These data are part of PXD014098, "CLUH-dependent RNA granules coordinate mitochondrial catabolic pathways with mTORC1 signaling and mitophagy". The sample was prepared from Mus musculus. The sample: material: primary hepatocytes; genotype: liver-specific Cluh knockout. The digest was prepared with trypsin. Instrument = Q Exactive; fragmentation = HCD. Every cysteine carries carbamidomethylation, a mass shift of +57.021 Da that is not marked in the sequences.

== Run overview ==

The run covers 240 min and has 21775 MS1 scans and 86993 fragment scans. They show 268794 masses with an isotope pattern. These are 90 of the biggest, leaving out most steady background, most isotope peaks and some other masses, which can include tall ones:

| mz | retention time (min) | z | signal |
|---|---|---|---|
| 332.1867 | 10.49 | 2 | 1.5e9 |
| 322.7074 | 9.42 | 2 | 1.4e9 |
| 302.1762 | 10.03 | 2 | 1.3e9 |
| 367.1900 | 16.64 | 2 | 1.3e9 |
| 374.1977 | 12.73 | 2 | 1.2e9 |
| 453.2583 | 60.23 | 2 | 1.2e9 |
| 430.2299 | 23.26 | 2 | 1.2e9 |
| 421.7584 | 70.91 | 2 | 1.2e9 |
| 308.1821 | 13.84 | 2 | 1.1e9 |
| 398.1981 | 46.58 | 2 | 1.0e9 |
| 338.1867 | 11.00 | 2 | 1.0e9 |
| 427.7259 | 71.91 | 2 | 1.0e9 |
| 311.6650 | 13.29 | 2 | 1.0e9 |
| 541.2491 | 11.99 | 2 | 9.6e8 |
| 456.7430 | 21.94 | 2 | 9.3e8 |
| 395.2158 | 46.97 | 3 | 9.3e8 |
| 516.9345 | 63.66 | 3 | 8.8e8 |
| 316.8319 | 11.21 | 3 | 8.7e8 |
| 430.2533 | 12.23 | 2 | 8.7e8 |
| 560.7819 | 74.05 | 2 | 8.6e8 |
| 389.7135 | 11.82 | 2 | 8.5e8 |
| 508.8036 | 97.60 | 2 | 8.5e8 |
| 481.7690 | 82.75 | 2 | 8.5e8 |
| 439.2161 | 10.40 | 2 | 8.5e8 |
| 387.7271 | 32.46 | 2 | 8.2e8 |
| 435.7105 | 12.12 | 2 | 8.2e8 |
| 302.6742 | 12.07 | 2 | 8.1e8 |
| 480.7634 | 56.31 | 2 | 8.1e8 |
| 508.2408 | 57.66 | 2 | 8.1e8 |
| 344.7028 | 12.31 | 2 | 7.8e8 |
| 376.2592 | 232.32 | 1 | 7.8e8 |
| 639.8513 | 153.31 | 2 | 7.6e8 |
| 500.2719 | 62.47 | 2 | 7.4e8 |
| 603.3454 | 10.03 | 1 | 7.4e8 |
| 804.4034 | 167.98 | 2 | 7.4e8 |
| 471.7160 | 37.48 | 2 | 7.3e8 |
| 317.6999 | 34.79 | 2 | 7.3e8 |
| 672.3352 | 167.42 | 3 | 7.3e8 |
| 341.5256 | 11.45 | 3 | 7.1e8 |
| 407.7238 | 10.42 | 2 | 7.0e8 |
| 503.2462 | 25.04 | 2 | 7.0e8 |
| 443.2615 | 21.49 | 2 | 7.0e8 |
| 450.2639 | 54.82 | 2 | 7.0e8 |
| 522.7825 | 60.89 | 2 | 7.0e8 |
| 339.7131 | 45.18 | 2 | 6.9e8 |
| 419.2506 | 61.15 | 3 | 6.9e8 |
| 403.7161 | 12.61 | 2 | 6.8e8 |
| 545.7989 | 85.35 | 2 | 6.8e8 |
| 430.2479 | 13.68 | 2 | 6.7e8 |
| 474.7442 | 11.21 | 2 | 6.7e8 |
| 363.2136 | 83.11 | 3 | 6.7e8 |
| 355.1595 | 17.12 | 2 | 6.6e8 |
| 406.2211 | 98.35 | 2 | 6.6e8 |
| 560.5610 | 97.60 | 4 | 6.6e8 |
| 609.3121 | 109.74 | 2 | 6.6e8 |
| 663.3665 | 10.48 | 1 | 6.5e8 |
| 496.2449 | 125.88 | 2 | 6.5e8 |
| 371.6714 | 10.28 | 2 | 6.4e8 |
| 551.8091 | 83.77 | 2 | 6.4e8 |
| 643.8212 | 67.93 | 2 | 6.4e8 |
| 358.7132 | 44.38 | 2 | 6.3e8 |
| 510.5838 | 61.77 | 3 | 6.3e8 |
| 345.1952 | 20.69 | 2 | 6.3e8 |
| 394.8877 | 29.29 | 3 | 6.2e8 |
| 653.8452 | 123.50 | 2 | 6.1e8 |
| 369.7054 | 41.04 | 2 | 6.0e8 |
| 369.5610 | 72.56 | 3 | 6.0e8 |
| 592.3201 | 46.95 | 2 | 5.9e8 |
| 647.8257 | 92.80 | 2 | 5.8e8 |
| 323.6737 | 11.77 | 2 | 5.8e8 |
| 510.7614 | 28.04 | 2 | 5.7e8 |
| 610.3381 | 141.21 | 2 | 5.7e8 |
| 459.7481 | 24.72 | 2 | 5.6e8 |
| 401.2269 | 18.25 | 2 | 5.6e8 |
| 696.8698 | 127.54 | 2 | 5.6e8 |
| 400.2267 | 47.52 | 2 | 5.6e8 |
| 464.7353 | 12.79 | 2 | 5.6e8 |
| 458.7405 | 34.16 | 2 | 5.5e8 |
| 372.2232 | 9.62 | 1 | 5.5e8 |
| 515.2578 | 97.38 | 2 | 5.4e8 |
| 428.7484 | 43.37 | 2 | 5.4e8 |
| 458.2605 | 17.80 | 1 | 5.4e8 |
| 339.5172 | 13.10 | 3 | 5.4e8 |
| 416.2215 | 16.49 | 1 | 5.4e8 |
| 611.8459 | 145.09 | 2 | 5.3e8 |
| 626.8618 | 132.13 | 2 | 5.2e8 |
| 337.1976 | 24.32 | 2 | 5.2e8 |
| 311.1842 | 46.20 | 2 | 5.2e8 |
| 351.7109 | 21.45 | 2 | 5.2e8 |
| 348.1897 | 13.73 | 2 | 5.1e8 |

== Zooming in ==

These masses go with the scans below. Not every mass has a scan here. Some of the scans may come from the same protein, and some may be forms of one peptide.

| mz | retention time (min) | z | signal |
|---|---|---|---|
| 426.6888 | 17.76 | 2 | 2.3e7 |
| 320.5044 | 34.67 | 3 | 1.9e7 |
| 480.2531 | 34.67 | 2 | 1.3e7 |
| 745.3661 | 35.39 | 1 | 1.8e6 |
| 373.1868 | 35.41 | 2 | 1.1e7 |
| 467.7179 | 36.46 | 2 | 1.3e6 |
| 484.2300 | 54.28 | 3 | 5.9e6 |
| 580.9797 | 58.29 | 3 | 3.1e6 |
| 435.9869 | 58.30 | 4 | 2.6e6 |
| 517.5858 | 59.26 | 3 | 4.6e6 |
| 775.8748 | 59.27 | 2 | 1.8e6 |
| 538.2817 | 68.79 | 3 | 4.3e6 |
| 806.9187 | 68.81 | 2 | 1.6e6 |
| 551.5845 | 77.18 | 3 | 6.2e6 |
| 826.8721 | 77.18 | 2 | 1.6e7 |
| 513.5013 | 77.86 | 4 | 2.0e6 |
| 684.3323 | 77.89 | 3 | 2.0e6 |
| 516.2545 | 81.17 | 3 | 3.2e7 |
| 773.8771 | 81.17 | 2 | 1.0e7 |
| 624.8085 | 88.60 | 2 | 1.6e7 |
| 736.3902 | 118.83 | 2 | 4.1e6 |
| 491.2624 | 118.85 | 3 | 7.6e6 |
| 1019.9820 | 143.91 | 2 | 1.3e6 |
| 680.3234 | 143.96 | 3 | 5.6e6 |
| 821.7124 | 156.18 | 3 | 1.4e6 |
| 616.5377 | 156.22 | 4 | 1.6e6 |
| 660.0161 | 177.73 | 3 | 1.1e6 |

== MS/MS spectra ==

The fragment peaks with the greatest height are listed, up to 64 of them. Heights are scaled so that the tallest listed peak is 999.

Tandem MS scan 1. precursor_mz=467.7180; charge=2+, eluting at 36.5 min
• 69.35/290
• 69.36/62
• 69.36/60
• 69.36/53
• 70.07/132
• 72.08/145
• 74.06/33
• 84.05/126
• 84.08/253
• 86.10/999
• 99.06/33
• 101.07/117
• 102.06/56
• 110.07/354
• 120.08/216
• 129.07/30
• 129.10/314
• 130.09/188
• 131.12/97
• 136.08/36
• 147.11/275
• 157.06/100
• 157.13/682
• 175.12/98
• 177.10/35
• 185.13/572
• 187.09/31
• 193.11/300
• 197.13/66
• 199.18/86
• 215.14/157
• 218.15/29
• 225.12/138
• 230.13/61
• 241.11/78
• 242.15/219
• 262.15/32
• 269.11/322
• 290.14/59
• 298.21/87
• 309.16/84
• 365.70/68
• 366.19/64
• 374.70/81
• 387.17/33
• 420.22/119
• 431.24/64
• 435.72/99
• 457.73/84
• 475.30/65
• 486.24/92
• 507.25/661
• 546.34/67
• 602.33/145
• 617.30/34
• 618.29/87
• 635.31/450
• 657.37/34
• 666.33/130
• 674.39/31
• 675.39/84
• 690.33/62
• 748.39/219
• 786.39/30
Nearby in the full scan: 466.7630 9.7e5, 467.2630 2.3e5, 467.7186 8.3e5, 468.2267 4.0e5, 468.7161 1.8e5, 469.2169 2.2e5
Marked peaks: 110.07 is immonium H, 269.11 is b2, 129.10 is y1-H2O, 147.11 is y1, 84.08 is immonium K-NH3, 120.08 is immonium F, 130.09 is y1-NH3, 602.33 is y5-CH4SO, 70.07 is immonium P, 666.33 is y5, 84.05 is immonium Q-NH3, 101.07 is immonium Q, 435.72 is prec-CH4SO++, 241.11 is a2
Rank 1: HMPQFM[+15.9949]K
Confidence: 0.75
Protein: Oligoribonuclease, mitochondrial (Rexo2, Q9D8S4), if the peptide is right
Probably mixed in: ALLQSSASR, 2+, precursor 466.76. Ions: 175.12 is y1, 185.13 is b2, 262.15 is y2, 298.21 is b3, 420.22 is y4, 507.25 is y5, 635.31 is y6, 748.39 is y7

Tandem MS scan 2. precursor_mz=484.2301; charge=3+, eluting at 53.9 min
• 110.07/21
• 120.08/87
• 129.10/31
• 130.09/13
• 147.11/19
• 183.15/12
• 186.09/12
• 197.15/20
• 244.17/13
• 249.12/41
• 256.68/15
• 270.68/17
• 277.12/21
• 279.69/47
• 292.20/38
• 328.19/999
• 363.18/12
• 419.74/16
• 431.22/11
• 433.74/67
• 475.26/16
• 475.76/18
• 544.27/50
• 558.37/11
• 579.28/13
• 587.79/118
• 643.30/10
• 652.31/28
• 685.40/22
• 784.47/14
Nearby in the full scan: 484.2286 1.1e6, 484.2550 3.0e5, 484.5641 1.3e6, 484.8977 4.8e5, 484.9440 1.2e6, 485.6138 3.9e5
Marked peaks: 587.79 is y10++, 120.08 is immonium F, 544.27 is y9++, 249.12 is a2, 652.31 is y11++, 277.12 is b2, 363.18 is y9+++, 431.22 is y7++, 643.30 is y11-H2O++
Rank 1: FESPEVAERACR
Confidence: 0.90
Protein: Heterogeneous nuclear ribonucleoprotein M (Hnrnpm, Q9D0E1)

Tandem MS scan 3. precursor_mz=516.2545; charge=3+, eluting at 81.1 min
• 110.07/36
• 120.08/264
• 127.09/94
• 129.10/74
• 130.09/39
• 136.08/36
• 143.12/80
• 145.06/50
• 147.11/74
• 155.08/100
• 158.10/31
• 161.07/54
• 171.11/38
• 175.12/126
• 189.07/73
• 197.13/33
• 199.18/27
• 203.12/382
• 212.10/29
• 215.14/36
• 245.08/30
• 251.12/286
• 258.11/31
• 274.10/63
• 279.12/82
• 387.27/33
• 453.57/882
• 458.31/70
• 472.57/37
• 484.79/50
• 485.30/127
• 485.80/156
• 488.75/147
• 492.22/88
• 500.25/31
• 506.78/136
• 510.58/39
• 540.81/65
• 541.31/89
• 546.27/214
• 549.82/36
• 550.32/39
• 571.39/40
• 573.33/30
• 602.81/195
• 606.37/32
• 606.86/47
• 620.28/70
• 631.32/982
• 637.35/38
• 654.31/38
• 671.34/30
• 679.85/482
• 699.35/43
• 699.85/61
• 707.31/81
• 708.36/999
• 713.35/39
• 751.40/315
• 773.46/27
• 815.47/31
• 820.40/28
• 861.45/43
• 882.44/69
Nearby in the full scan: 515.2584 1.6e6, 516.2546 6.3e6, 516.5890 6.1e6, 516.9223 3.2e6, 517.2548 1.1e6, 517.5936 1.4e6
Marked peaks: 708.36 is y14++, 631.32 is y12++, 453.57 is y13+++, 679.85 is y13++, 546.27 is y10++, 602.81 is y11++, 488.75 is y9++, 175.12 is y1, 155.08 is internal GP, 127.09 is internal GP-CO, 707.31 is y7, 143.12 is internal GI-CO, 189.07 is b2, 620.28 is y6, 699.85 is y14-NH3++, 161.07 is a2, 145.06 is internal SG, 699.35 is y14-H2O++, 510.58 is prec-NH3+++, 171.11 is internal GI, 472.57 is y14+++, 671.34 is y13-NH3++, 212.10 is internal GPG, 820.40 is y8
Rank 1: MGPGIDRISGAGMER
Confidence: 0.99
Protein: Heterogeneous nuclear ribonucleoprotein M (Hnrnpm, Q9D0E1)
Probably mixed in: QSDELALVR, 2+, precursor 515.78. Ions: 387.27 is y3, 458.31 is y4, 571.39 is y5, 815.47 is y7

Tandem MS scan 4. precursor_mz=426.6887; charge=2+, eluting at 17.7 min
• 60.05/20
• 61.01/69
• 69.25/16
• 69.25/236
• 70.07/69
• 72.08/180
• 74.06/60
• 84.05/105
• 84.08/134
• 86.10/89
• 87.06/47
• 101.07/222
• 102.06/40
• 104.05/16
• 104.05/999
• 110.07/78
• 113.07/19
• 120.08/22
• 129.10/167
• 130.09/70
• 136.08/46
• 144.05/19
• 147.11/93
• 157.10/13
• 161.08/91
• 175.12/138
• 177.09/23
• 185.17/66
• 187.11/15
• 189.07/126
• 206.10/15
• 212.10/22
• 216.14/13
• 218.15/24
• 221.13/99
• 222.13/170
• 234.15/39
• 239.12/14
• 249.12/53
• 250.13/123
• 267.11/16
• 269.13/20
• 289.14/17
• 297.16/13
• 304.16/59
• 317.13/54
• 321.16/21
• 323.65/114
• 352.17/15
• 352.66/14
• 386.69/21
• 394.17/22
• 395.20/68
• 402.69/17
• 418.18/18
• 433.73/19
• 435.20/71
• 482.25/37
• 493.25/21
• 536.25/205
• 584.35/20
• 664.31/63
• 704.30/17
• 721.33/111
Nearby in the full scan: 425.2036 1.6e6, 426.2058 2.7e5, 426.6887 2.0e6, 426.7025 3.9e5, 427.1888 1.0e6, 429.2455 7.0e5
Marked peaks: 104.05 is immonium M, 101.07 is immonium Q, 536.25 is y4, 175.12 is y1, 189.07 is b2, 323.65 is y5-H2O++, 721.33 is y6, 84.05 is immonium E-H2O, 161.08 is a2, 435.20 is y3, 664.31 is y5, 74.06 is immonium T, 304.16 is y2, 317.13 is b3, 102.06 is immonium E, 418.18 is b4, 704.30 is y6-NH3, 289.14 is a3, 352.17 is y6-H2O++, 352.66 is y6-NH3++
Rank 1: MGQTMER
Confidence: 0.99
Protein: Heterogeneous nuclear ribonucleoprotein M (Hnrnpm, Q9D0E1)

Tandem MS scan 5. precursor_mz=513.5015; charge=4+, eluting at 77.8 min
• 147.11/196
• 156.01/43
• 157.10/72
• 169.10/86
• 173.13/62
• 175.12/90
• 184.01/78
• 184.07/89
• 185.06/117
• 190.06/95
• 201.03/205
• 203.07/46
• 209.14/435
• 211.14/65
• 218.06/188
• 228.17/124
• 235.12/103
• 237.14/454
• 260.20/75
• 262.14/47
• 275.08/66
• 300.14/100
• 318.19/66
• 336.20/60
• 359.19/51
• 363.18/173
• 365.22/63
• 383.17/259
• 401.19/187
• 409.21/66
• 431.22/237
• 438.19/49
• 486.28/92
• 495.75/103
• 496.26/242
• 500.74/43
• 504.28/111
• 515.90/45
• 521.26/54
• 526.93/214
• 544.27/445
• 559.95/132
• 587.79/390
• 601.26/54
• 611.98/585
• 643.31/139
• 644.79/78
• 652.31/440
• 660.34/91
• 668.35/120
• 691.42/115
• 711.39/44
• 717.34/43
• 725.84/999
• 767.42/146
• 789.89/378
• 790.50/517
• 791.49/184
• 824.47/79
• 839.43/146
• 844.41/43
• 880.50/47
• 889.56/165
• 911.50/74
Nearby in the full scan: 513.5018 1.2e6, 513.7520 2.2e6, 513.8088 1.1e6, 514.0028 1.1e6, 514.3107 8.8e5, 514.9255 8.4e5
Relative to scan 2, this peptide measures about 600.31 Da heavier. Shared peaks include that scan's y7++, y9++, y9+++, y10++ and y11++.
Marked peaks: 725.84 is y12++, 611.98 is y16+++, 544.27 is y9++, 652.31 is y11++, 587.79 is y10++, 789.89 is y13++, 431.22 is y7++, 526.93 is y13+++, 218.06 is b2, 363.18 is y9+++, 839.43 is y14++, 643.31 is y11-H2O++, 559.95 is y14+++, 228.17 is internal VK, 504.28 is internal VKFE, 495.75 is y8++, 190.06 is a2, 175.12 is y1, 157.10 is internal GV, 275.08 is b3, 844.41 is y7-NH3
Rank 1: GCGVVKFESPEVAERACR
Confidence: 0.99
Protein: Heterogeneous nuclear ribonucleoprotein M (Hnrnpm, Q9D0E1)

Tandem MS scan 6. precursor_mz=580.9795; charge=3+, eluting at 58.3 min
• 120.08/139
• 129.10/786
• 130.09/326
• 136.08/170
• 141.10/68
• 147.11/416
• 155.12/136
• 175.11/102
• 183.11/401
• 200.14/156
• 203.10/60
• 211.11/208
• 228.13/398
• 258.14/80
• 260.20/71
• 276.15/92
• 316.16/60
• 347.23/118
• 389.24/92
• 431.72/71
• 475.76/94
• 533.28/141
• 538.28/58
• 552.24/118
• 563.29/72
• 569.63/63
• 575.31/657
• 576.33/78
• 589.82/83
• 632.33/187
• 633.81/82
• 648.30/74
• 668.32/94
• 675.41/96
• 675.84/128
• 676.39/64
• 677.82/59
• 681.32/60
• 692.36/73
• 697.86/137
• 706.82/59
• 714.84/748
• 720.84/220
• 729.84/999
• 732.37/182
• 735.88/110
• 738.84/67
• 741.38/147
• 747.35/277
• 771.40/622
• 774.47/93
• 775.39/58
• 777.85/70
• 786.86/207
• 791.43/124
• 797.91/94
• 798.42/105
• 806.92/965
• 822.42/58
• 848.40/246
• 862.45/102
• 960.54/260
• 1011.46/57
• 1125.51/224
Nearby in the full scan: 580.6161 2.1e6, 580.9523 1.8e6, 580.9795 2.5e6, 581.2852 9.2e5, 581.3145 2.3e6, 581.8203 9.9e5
Marked peaks: 806.92 is y15++, 129.10 is y1-H2O, 575.31 is prec-NH3+++, 771.40 is y14++, 147.11 is y1, 183.11 is b2-NH3, 130.09 is y1-NH3, 732.37 is b14-H2O++, 200.14 is b2, 741.38 is b14++, 533.28 is b10++, 697.86 is b13++, 791.43 is y7, 347.23 is y3, 735.88 is y13++, 798.42 is y15-NH3++, 475.76 is b9++, 797.91 is b15++, 589.82 is b11++, 692.36 is y12++, 563.29 is y5, 260.20 is y2, 676.39 is y6, 538.28 is y15+++
Rank 1: KAASHRALDDISESIK
Confidence: 0.99
Protein: Oligoribonuclease, mitochondrial (Rexo2, Q9D8S4)

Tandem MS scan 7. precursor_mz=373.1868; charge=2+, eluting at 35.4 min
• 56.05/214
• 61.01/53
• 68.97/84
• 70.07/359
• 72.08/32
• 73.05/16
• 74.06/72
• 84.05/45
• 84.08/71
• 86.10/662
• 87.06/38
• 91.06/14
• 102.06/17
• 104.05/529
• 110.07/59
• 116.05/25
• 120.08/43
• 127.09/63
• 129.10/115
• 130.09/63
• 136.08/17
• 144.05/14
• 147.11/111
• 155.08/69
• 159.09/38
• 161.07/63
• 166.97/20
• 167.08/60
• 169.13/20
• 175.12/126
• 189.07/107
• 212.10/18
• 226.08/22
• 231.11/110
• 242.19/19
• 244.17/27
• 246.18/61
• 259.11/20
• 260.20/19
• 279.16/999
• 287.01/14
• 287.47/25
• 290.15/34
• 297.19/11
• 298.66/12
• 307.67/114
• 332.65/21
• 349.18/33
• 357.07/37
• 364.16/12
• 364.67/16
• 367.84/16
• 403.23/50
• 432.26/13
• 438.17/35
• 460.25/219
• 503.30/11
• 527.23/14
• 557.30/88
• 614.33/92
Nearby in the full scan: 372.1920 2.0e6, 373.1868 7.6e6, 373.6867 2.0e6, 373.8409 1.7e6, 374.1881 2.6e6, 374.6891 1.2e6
Relative to scan 3, the neutral mass is about 801.38 Da lighter. Shared peaks include scan 3's b2 and y1. Moved by the same mass, divided by the ion's charge: scan 3's y13++ to 279.16 (y5++ here), y14++ to 307.67 (y6++ here).
Marked peaks: 279.16 is y5++, 86.10 is immonium L/I, 104.05 is immonium M, 70.07 is immonium P, 460.25 is y4, 175.12 is y1, 307.67 is y6++, 189.07 is b2, 614.33 is y6, 557.30 is y5, 155.08 is internal GP, 127.09 is internal GP-CO, 161.07 is a2, 403.23 is y3, 290.15 is y2, 212.10 is internal GPG, 364.67 is prec-NH3++, 298.66 is y6-H2O++
Rank 1: MGPGIDR
Confidence: 0.85
Alternatives: MGPGVER, probability 0.05
The evidence is split between these peptides.
Protein: Heterogeneous nuclear ribonucleoprotein M (Hnrnpm, Q9D0E1)

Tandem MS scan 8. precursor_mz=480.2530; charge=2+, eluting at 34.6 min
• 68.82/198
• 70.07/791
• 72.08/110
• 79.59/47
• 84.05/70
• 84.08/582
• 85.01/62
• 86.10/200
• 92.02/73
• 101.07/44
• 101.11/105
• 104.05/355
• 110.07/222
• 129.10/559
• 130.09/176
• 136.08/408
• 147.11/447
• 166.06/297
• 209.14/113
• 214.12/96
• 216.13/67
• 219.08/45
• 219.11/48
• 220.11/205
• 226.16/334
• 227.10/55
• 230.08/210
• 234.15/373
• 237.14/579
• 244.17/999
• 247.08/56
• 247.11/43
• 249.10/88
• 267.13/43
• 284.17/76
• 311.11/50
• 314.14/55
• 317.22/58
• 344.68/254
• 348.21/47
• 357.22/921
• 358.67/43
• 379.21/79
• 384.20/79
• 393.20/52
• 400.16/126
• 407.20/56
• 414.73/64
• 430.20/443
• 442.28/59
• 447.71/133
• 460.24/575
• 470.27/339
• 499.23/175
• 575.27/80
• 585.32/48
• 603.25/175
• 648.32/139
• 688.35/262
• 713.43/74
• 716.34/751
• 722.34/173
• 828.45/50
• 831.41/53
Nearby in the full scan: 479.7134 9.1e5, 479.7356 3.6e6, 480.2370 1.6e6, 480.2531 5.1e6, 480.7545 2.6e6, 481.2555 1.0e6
Marked peaks: 244.17 is y2, 357.22 is y6++, 70.07 is immonium P, 716.34 is b6, 84.08 is immonium K-NH3, 129.10 is y1-H2O, 147.11 is y1, 104.05 is immonium M, 470.27 is internal ERAL, 226.16 is y2-H2O, 688.35 is a6, 86.10 is immonium L/I, 130.09 is y1-NH3, 603.25 is b5, 101.11 is immonium K, 713.43 is y6, 84.05 is immonium E-H2O, 414.73 is y7++, 247.08 is b2, 407.20 is b7++, 828.45 is y7, 348.21 is y6-H2O++, 219.08 is a2, 358.67 is b6++
Rank 1: MDERALPK
Confidence: 0.99
Protein: Heterogeneous nuclear ribonucleoprotein M (Hnrnpm, Q9D0E1)
Probably mixed in: VHFDPESK, 2+, precursor 479.74. Ions: 234.15 is y2, 237.14 is b2, 384.20 is b3, 460.24 is y4, 499.23 is b4, 575.27 is y5, 722.34 is y6

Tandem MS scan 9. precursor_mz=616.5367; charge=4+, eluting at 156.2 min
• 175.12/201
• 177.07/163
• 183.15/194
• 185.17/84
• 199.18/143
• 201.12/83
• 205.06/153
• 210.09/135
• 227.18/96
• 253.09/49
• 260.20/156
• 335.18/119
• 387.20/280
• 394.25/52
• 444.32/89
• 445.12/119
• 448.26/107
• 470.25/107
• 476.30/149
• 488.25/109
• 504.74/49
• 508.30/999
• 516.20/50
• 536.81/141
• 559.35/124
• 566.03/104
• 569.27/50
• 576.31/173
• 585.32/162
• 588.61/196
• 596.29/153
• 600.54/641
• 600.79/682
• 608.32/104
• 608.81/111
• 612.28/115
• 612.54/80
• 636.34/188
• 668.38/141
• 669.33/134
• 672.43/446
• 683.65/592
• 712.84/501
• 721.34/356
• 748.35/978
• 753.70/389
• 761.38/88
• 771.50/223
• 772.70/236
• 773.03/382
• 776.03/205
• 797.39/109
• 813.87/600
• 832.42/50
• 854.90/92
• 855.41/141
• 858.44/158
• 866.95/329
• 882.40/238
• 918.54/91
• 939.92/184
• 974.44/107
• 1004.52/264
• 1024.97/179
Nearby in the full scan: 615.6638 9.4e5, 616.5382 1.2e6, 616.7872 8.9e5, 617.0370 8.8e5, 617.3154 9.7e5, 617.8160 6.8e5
Marked peaks: 748.35 is y13++, 600.79 is prec-CH4SO++++ iso1, 600.54 is prec-CH4SO++++, 813.87 is y14++, 683.65 is y18+++, 712.84 is y12++, 753.70 is y20+++, 773.03 is y21+++ iso1, 882.40 is y15++, 772.70 is y21+++, 175.12 is y1, 588.61 is y15+++, 636.34 is b7-CH4SO, 939.92 is y16++, 1024.97 is y18++, 177.07 is a2, 205.06 is b2, 669.33 is y11++, 612.28 is prec-NH3++++, 797.39 is b15-H2O++, 612.54 is prec-NH3++++ iso1, 569.27 is y9++, 504.74 is y8++
Rank 1: M[+15.9949]GPLGLDHMASSIERMGQTMER
Confidence: 0.99
Protein: Heterogeneous nuclear ribonucleoprotein M (Hnrnpm, Q9D0E1)

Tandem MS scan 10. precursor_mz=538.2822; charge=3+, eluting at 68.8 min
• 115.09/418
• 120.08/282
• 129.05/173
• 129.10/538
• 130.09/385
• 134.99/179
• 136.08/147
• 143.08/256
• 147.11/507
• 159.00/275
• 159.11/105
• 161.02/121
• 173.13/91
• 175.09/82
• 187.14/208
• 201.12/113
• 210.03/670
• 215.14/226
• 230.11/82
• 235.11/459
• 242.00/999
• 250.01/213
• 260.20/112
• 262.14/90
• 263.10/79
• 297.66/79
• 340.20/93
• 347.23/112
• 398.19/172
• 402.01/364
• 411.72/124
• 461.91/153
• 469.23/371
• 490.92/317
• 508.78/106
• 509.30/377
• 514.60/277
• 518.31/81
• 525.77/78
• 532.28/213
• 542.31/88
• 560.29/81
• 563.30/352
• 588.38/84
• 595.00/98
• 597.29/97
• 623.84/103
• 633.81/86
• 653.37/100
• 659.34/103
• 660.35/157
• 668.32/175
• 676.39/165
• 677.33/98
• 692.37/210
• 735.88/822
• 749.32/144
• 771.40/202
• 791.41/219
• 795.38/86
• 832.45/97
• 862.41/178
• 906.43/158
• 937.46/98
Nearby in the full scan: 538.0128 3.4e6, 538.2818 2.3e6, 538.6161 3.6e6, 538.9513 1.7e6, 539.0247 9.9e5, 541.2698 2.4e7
Compared with scan 6, this peptide measures about 128.09 Da lighter. Shared peaks include scan 6's y2, y3, y5, y6, y7, y12++, y13++ and y14++. Moved by the same mass, divided by the ion's charge: scan 6's b9++ to 411.72 (b8++ here), b10++ to 469.23 (b9++ here), b11++ to 525.77 (b10++ here), b13++ to 633.81 (b12++ here), b14++ to 677.33 (b13++ here).
Marked peaks: 735.88 is y13++, 129.10 is y1-H2O, 147.11 is y1, 115.09 is a2, 130.09 is y1-NH3, 469.23 is b9++, 563.30 is y5, 490.92 is y13+++, 514.60 is y14+++, 143.08 is b2, 791.41 is y7, 532.28 is prec-H2O+++, 692.37 is y12++, 771.40 is y14++, 668.32 is b13-H2O++, 676.39 is y6, 906.43 is y8, 461.91 is y12+++, 411.72 is b8++, 201.12 is internal IS, 260.20 is y2, 347.23 is y3, 623.84 is y11++, 937.46 is b9, 677.33 is b13++, 173.13 is internal IS-CO, 262.14 is b5++, 633.81 is b12++, 175.09 is b4-H2O++, 230.11 is b3, 560.29 is b11-H2O++, 297.66 is b6++, 525.77 is b10++
Rank 1: AASHRALDDISESIK
Confidence: 0.99
Protein: Oligoribonuclease, mitochondrial (Rexo2, Q9D8S4)

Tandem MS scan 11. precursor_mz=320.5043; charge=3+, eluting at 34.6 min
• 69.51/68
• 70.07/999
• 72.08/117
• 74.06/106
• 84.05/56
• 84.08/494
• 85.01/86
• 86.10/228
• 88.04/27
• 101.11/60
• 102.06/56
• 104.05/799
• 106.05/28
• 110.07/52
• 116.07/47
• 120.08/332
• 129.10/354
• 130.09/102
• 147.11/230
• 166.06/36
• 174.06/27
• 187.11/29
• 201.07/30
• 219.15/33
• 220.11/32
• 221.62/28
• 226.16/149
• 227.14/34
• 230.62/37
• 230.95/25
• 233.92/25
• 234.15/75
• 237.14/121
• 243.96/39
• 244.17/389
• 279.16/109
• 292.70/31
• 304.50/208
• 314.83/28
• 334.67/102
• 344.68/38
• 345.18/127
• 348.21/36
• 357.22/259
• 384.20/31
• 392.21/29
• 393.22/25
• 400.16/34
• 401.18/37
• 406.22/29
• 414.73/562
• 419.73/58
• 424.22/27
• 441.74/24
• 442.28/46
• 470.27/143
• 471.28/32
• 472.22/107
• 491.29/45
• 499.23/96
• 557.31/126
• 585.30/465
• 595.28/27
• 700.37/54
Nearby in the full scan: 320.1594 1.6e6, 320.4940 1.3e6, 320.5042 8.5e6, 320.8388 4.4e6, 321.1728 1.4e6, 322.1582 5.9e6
Same neutral mass as scan 8, in a different charge state and at about the same time. The peaks in common include scan 8's y1, y2, y6++ and y7++.
Marked peaks: 70.07 is immonium P, 104.05 is immonium M, 414.73 is y7++, 84.08 is immonium K-NH3, 244.17 is y2, 129.10 is y1-H2O, 357.22 is y6++, 147.11 is y1, 86.10 is immonium L/I, 226.16 is y2-H2O, 470.27 is internal ERAL, 472.22 is internal DERA, 74.06 is y1++, 130.09 is y1-NH3, 101.11 is immonium K, 84.05 is immonium E-H2O, 102.06 is immonium E, 401.18 is internal DER, 348.21 is y6-H2O++, 227.14 is y2-NH3, 292.70 is y5++, 406.22 is y7-NH3++, 314.83 is prec-NH3+++, 88.04 is immonium D
Rank 1: MDERALPK
Confidence: 0.98
Protein: Heterogeneous nuclear ribonucleoprotein M (Hnrnpm, Q9D0E1)

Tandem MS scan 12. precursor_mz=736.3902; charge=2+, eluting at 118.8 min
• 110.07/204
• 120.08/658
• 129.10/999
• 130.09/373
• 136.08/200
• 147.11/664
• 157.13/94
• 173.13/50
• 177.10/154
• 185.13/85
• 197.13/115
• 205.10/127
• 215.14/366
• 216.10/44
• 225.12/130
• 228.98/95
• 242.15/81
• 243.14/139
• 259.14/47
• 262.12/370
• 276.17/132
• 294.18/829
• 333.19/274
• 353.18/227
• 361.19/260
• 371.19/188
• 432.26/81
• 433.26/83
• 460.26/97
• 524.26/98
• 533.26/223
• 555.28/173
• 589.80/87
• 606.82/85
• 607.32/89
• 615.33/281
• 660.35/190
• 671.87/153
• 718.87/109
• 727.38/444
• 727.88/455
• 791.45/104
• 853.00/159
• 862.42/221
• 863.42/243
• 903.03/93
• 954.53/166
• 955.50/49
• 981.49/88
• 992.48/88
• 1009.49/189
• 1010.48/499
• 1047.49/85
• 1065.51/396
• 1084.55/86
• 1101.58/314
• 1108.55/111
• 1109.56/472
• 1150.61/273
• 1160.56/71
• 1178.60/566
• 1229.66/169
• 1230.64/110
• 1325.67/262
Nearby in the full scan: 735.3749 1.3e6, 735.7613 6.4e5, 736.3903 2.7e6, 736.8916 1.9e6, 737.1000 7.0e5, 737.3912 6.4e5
Marked peaks: 129.10 is y1-H2O, 294.18 is y2, 147.11 is y1, 120.08 is immonium F, 1178.60 is b9, 727.88 is prec-NH3++, 727.38 is prec-H2O++, 1065.51 is b8, 130.09 is y1-NH3, 215.14 is a2, 1101.58 is y8, 615.33 is y9++, 1150.61 is a9, 1325.67 is b10, 353.18 is b3-H2O, 533.26 is b8++, 136.08 is immonium Y, 371.19 is b3, 1229.66 is y9, 954.53 is y7, 671.87 is y10++, 243.14 is b2, 276.17 is y2-H2O, 225.12 is b2-H2O, 791.45 is y6, 524.26 is b8-H2O++, 607.32 is y9-NH3++ iso1, 589.80 is b9++, 1084.55 is y8-NH3, 606.82 is y9-NH3++, 1047.49 is b8-H2O, 242.15 is internal LQ
Rank 1: ELQFYRNNIFK
Confidence: 0.99
Protein: Oligoribonuclease, mitochondrial (Rexo2, Q9D8S4)

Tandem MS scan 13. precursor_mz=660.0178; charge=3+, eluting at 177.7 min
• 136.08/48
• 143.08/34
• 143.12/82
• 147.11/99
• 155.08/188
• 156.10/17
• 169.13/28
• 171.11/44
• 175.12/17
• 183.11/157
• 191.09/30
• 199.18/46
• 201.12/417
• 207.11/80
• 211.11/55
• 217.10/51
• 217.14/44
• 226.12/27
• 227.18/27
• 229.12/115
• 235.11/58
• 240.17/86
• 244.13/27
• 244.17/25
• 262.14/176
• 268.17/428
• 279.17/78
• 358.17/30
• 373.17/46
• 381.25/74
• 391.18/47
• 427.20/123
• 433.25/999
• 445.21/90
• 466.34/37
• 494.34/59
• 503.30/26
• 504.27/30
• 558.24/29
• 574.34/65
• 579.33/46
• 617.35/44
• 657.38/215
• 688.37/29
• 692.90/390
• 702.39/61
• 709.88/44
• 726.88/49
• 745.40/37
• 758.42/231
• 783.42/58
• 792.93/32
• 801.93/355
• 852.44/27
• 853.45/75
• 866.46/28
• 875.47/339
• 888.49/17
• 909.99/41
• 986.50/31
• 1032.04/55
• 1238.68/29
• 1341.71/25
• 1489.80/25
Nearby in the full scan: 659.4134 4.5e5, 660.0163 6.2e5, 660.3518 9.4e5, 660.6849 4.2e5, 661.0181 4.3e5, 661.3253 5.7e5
Marked peaks: 201.12 is a2, 692.90 is y13++, 801.93 is y15++, 875.47 is y16++, 758.42 is y14++, 657.38 is y12++, 262.14 is y2, 229.12 is b2, 147.11 is y1, 445.21 is b4-H2O, 207.11 is internal FS-CO, 235.11 is internal FS, 211.11 is b2-H2O, 217.10 is internal FS-H2O, 391.18 is y3, 199.18 is internal IL-CO, 579.33 is y10++, 373.17 is y3-H2O, 617.35 is y5, 792.93 is y15-H2O++, 504.27 is y4, 866.46 is y16-H2O++, 227.18 is internal IL, 244.13 is y2-H2O
Rank 1: EVFSMAGVVVRADILEDK
Confidence: 0.99
Protein: Heterogeneous nuclear ribonucleoprotein M (Hnrnpm, Q9D0E1)

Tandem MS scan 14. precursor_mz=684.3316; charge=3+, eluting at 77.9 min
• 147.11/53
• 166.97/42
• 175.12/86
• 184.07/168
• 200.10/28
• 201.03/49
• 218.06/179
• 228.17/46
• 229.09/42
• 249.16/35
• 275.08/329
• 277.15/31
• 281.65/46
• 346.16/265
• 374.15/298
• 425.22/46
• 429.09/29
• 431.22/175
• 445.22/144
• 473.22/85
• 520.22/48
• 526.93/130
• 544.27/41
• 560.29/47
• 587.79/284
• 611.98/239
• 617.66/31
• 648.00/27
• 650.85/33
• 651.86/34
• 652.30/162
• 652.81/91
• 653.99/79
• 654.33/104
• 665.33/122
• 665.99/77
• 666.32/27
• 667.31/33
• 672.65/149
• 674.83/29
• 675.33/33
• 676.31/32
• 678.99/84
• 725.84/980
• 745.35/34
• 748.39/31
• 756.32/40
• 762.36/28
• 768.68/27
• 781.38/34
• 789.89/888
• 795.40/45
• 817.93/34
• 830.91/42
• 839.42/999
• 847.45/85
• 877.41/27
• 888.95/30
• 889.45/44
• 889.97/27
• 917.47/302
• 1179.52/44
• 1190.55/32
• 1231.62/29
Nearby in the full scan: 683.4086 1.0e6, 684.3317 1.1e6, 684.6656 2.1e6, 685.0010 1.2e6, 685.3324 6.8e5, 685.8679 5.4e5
Same neutral mass as scan 5, in a different charge state and at about the same time. The peaks in common include that scan's y1, y7++, y9++, y10++, y12++, y13++, y14++ and y16+++.
Marked peaks: 839.42 is y14++, 725.84 is y12++, 789.89 is y13++, 275.08 is b3, 917.47 is y16++, 374.15 is b4, 587.79 is y10++, 346.16 is a4, 611.98 is y16+++, 218.06 is b2, 431.22 is y7++, 445.22 is a5, 665.33 is y17+++, 175.12 is y1, 473.22 is b5, 281.65 is y4++, 228.17 is internal VK, 889.45 is y15++ iso1, 830.91 is y14-NH3++, 544.27 is y9++, 781.38 is y13-NH3++, 745.35 is b14++, 1190.55 is b11, 748.39 is b7, 888.95 is y15++
Rank 1: GCGVVKFESPEVAERACR
Confidence: 0.99
Protein: Heterogeneous nuclear ribonucleoprotein M (Hnrnpm, Q9D0E1)

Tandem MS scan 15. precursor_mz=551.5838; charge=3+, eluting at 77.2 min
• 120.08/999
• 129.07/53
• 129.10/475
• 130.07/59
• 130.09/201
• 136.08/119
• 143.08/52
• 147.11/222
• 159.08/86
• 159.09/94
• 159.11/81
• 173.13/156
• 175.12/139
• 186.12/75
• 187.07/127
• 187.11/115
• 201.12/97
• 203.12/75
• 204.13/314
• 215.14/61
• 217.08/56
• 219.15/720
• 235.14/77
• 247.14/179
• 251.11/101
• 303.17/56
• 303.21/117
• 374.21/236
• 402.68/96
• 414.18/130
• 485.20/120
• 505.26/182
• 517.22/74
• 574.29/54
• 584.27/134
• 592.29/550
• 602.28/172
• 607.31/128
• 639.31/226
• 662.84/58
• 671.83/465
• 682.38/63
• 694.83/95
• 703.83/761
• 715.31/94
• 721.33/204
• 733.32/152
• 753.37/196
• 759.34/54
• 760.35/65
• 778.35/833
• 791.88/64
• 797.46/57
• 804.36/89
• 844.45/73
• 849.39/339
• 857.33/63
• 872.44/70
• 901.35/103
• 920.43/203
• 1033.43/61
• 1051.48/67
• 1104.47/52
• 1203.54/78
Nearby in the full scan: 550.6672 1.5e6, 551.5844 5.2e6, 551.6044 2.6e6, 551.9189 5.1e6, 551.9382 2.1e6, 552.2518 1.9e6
Marked peaks: 778.35 is y7, 592.29 is y5, 849.39 is y8, 374.21 is y3, 721.33 is y6, 920.43 is y9, 505.26 is y4, 602.28 is b7, 733.32 is b8, 175.12 is y1, 584.27 is b7-H2O, 187.11 is b2, 715.31 is b8-H2O, 804.36 is b9, 159.11 is a2, 1051.48 is y10, 760.35 is y7-H2O, 574.29 is a7
Rank 1: VSEGSAAMAAGESMAQR
Confidence: 0.99
Protein: Oligoribonuclease, mitochondrial (Rexo2, Q9D8S4)

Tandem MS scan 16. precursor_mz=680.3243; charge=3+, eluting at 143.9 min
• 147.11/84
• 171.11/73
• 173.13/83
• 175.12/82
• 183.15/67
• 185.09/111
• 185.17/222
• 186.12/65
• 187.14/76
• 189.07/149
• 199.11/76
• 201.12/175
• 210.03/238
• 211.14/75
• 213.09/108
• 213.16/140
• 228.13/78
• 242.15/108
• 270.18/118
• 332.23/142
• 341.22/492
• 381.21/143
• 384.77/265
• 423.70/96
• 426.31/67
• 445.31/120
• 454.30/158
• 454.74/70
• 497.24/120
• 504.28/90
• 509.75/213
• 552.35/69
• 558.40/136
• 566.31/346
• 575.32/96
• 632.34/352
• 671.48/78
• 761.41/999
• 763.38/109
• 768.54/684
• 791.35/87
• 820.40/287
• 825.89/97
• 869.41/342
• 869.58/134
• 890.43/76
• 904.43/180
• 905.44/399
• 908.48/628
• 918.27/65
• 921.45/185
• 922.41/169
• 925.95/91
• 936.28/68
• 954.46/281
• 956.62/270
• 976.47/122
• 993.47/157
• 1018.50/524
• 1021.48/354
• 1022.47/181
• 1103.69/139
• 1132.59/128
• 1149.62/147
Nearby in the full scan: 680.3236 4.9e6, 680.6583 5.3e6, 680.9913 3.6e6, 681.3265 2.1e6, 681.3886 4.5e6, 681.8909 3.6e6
Marked peaks: 1018.50 is y10, 632.34 is y6, 869.41 is y16++, 820.40 is y8, 954.46 is y18++, 509.75 is y10++, 921.45 is y9, 904.43 is y9-NH3, 189.07 is b2, 763.38 is y7, 825.89 is y15++, 575.32 is y5, 925.95 is y17++, 504.28 is y4, 791.35 is b7, 175.12 is y1
Rank 1: MGLSMDRMVPTGMGASLER
Confidence: 0.99
Protein: Heterogeneous nuclear ribonucleoprotein M (Hnrnpm, Q9D0E1)

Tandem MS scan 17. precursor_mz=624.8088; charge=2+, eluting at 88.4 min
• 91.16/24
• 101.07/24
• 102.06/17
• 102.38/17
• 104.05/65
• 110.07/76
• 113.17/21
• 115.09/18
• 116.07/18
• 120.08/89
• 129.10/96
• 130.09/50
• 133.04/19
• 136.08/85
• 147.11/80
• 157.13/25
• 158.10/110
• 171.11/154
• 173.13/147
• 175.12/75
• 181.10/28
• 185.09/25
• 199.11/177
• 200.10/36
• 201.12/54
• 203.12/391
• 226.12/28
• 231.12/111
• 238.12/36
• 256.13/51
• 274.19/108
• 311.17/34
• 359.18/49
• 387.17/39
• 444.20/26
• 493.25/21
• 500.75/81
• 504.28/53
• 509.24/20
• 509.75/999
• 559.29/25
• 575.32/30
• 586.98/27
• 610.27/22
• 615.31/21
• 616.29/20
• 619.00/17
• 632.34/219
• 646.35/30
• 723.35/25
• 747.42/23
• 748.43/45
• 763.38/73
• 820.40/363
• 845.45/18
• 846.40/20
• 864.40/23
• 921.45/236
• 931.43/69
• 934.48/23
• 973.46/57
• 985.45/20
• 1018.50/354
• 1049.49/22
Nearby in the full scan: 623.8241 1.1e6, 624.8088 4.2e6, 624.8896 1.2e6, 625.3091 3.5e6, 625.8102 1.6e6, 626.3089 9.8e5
Compared with scan 16, this peptide measures about 790.35 Da lighter. The peaks in common include scan 16's y4, y5, y6, y7, y8, y9, y10 and y10++. Shifted by that mass, divided by the ion's charge: scan 16's y18++ to 559.29 (y11++ here).
Marked peaks: 509.75 is y10++, 203.12 is a2, 820.40 is y8, 1018.50 is y10, 921.45 is y9, 632.34 is y6, 199.11 is internal PT, 171.11 is internal PT-CO, 173.13 is internal SL-CO, 231.12 is b2, 500.75 is y10-H2O++, 175.12 is y1, 763.38 is y7, 104.05 is immonium M, 201.12 is internal SL, 504.28 is y4, 256.13 is internal PTG, 387.17 is internal PTGM, 238.12 is internal PTG-H2O, 575.32 is y5, 181.10 is internal PT-H2O, 559.29 is y11++, 615.31 is y6-NH3, 616.29 is prec-NH3++, 102.06 is immonium E
Rank 1: MVPTGMGASLER
Confidence: 0.99
Protein: Heterogeneous nuclear ribonucleoprotein M (Hnrnpm, Q9D0E1)

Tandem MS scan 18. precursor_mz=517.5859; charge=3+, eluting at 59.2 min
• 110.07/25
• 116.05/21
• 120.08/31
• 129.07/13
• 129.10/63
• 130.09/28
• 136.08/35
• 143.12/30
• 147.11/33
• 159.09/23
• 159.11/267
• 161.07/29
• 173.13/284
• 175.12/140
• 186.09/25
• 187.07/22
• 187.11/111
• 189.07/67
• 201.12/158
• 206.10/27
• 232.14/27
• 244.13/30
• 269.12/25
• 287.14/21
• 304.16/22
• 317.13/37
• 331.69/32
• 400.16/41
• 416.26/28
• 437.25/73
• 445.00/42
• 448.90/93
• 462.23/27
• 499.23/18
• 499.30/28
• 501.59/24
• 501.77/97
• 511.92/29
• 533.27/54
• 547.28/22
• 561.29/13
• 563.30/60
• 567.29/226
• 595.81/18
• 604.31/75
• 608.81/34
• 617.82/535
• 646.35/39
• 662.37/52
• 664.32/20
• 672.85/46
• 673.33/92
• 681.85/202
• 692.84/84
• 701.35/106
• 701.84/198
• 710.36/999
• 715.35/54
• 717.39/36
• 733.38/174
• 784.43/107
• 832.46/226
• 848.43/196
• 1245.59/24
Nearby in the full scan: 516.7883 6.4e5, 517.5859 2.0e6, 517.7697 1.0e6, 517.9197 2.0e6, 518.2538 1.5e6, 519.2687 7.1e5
Against scan 4, the neutral mass is about 698.37 Da heavier. Shared peaks include scan 4's b2, b3, y1 and y2.
Marked peaks: 710.36 is y13++, 617.82 is y11++, 567.29 is y10++, 681.85 is y12++, 701.84 is y13-NH3++, 175.12 is y1, 701.35 is y13-H2O++, 501.77 is y9++, 673.33 is y12-NH3++, 604.31 is y6, 437.25 is y8++, 189.07 is b2, 672.85 is y12-H2O++, 400.16 is b4-H2O, 317.13 is b3, 717.39 is y7, 608.81 is y11-H2O++, 244.13 is internal SGV, 161.07 is a2, 511.92 is prec-NH3+++, 186.09 is internal GQ, 547.28 is y5, 304.16 is y2, 287.14 is y2-NH3
Rank 1: MGQTMERIGSGVER
Confidence: 0.99
Protein: Heterogeneous nuclear ribonucleoprotein M (Hnrnpm, Q9D0E1)

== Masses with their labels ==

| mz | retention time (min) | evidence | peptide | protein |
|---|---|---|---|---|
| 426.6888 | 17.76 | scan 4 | MGQTMER | Hnrnpm |
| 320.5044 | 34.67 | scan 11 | MDERALPK | Hnrnpm |
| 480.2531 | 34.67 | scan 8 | MDERALPK | Hnrnpm |
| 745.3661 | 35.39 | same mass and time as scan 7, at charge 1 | MGPGIDR | Hnrnpm |
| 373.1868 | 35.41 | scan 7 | MGPGIDR | Hnrnpm |
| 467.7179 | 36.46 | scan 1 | HMPQFM[+15.9949]K (uncertain) | Rexo2, if the peptide is right |
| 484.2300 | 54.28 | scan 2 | FESPEVAERACR | Hnrnpm |
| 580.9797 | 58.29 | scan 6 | KAASHRALDDISESIK | Rexo2 |
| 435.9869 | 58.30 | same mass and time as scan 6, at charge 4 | KAASHRALDDISESIK | Rexo2 |
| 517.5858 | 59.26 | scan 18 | MGQTMERIGSGVER | Hnrnpm |
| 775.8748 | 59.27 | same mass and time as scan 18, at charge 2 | MGQTMERIGSGVER | Hnrnpm |
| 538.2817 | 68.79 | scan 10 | AASHRALDDISESIK | Rexo2 |
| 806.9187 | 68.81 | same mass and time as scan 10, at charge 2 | AASHRALDDISESIK | Rexo2 |
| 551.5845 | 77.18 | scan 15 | VSEGSAAMAAGESMAQR | Rexo2 |
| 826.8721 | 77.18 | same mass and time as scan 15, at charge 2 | VSEGSAAMAAGESMAQR | Rexo2 |
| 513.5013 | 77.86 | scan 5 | GCGVVKFESPEVAERACR | Hnrnpm |
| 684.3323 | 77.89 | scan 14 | GCGVVKFESPEVAERACR | Hnrnpm |
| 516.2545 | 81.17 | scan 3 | MGPGIDRISGAGMER | Hnrnpm |
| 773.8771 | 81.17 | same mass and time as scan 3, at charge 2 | MGPGIDRISGAGMER | Hnrnpm |
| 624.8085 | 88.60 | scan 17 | MVPTGMGASLER | Hnrnpm |
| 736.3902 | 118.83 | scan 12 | ELQFYRNNIFK | Rexo2 |
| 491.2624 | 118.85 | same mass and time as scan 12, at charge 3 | ELQFYRNNIFK | Rexo2 |
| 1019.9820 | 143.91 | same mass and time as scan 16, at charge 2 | MGLSMDRMVPTGMGASLER | Hnrnpm |
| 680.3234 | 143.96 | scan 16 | MGLSMDRMVPTGMGASLER | Hnrnpm |
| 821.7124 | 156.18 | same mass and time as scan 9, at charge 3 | M[+15.9949]GPLGLDHMASSIERMGQTMER | Hnrnpm |
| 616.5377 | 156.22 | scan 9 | M[+15.9949]GPLGLDHMASSIERMGQTMER | Hnrnpm |
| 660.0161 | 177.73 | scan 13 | EVFSMAGVVVRADILEDK | Hnrnpm |

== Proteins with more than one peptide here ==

- Scans 2, 3, 4, 5, 7, 8, 9, 11, 13, 14, 16, 17 and 18: 11 peptides of Heterogeneous nuclear ribonucleoprotein M (Hnrnpm, Q9D0E1). These scans cover residues 221-238, 277-284, 403-417, 456-484, 524-542 and 692-709 of its 729 residues.
- Scans 6, 10, 12 and 15: 4 peptides of Oligoribonuclease, mitochondrial (Rexo2, Q9D8S4). These scans cover residues 26-42 and 190-216 of its 237 residues. Scan 1 may belong here too.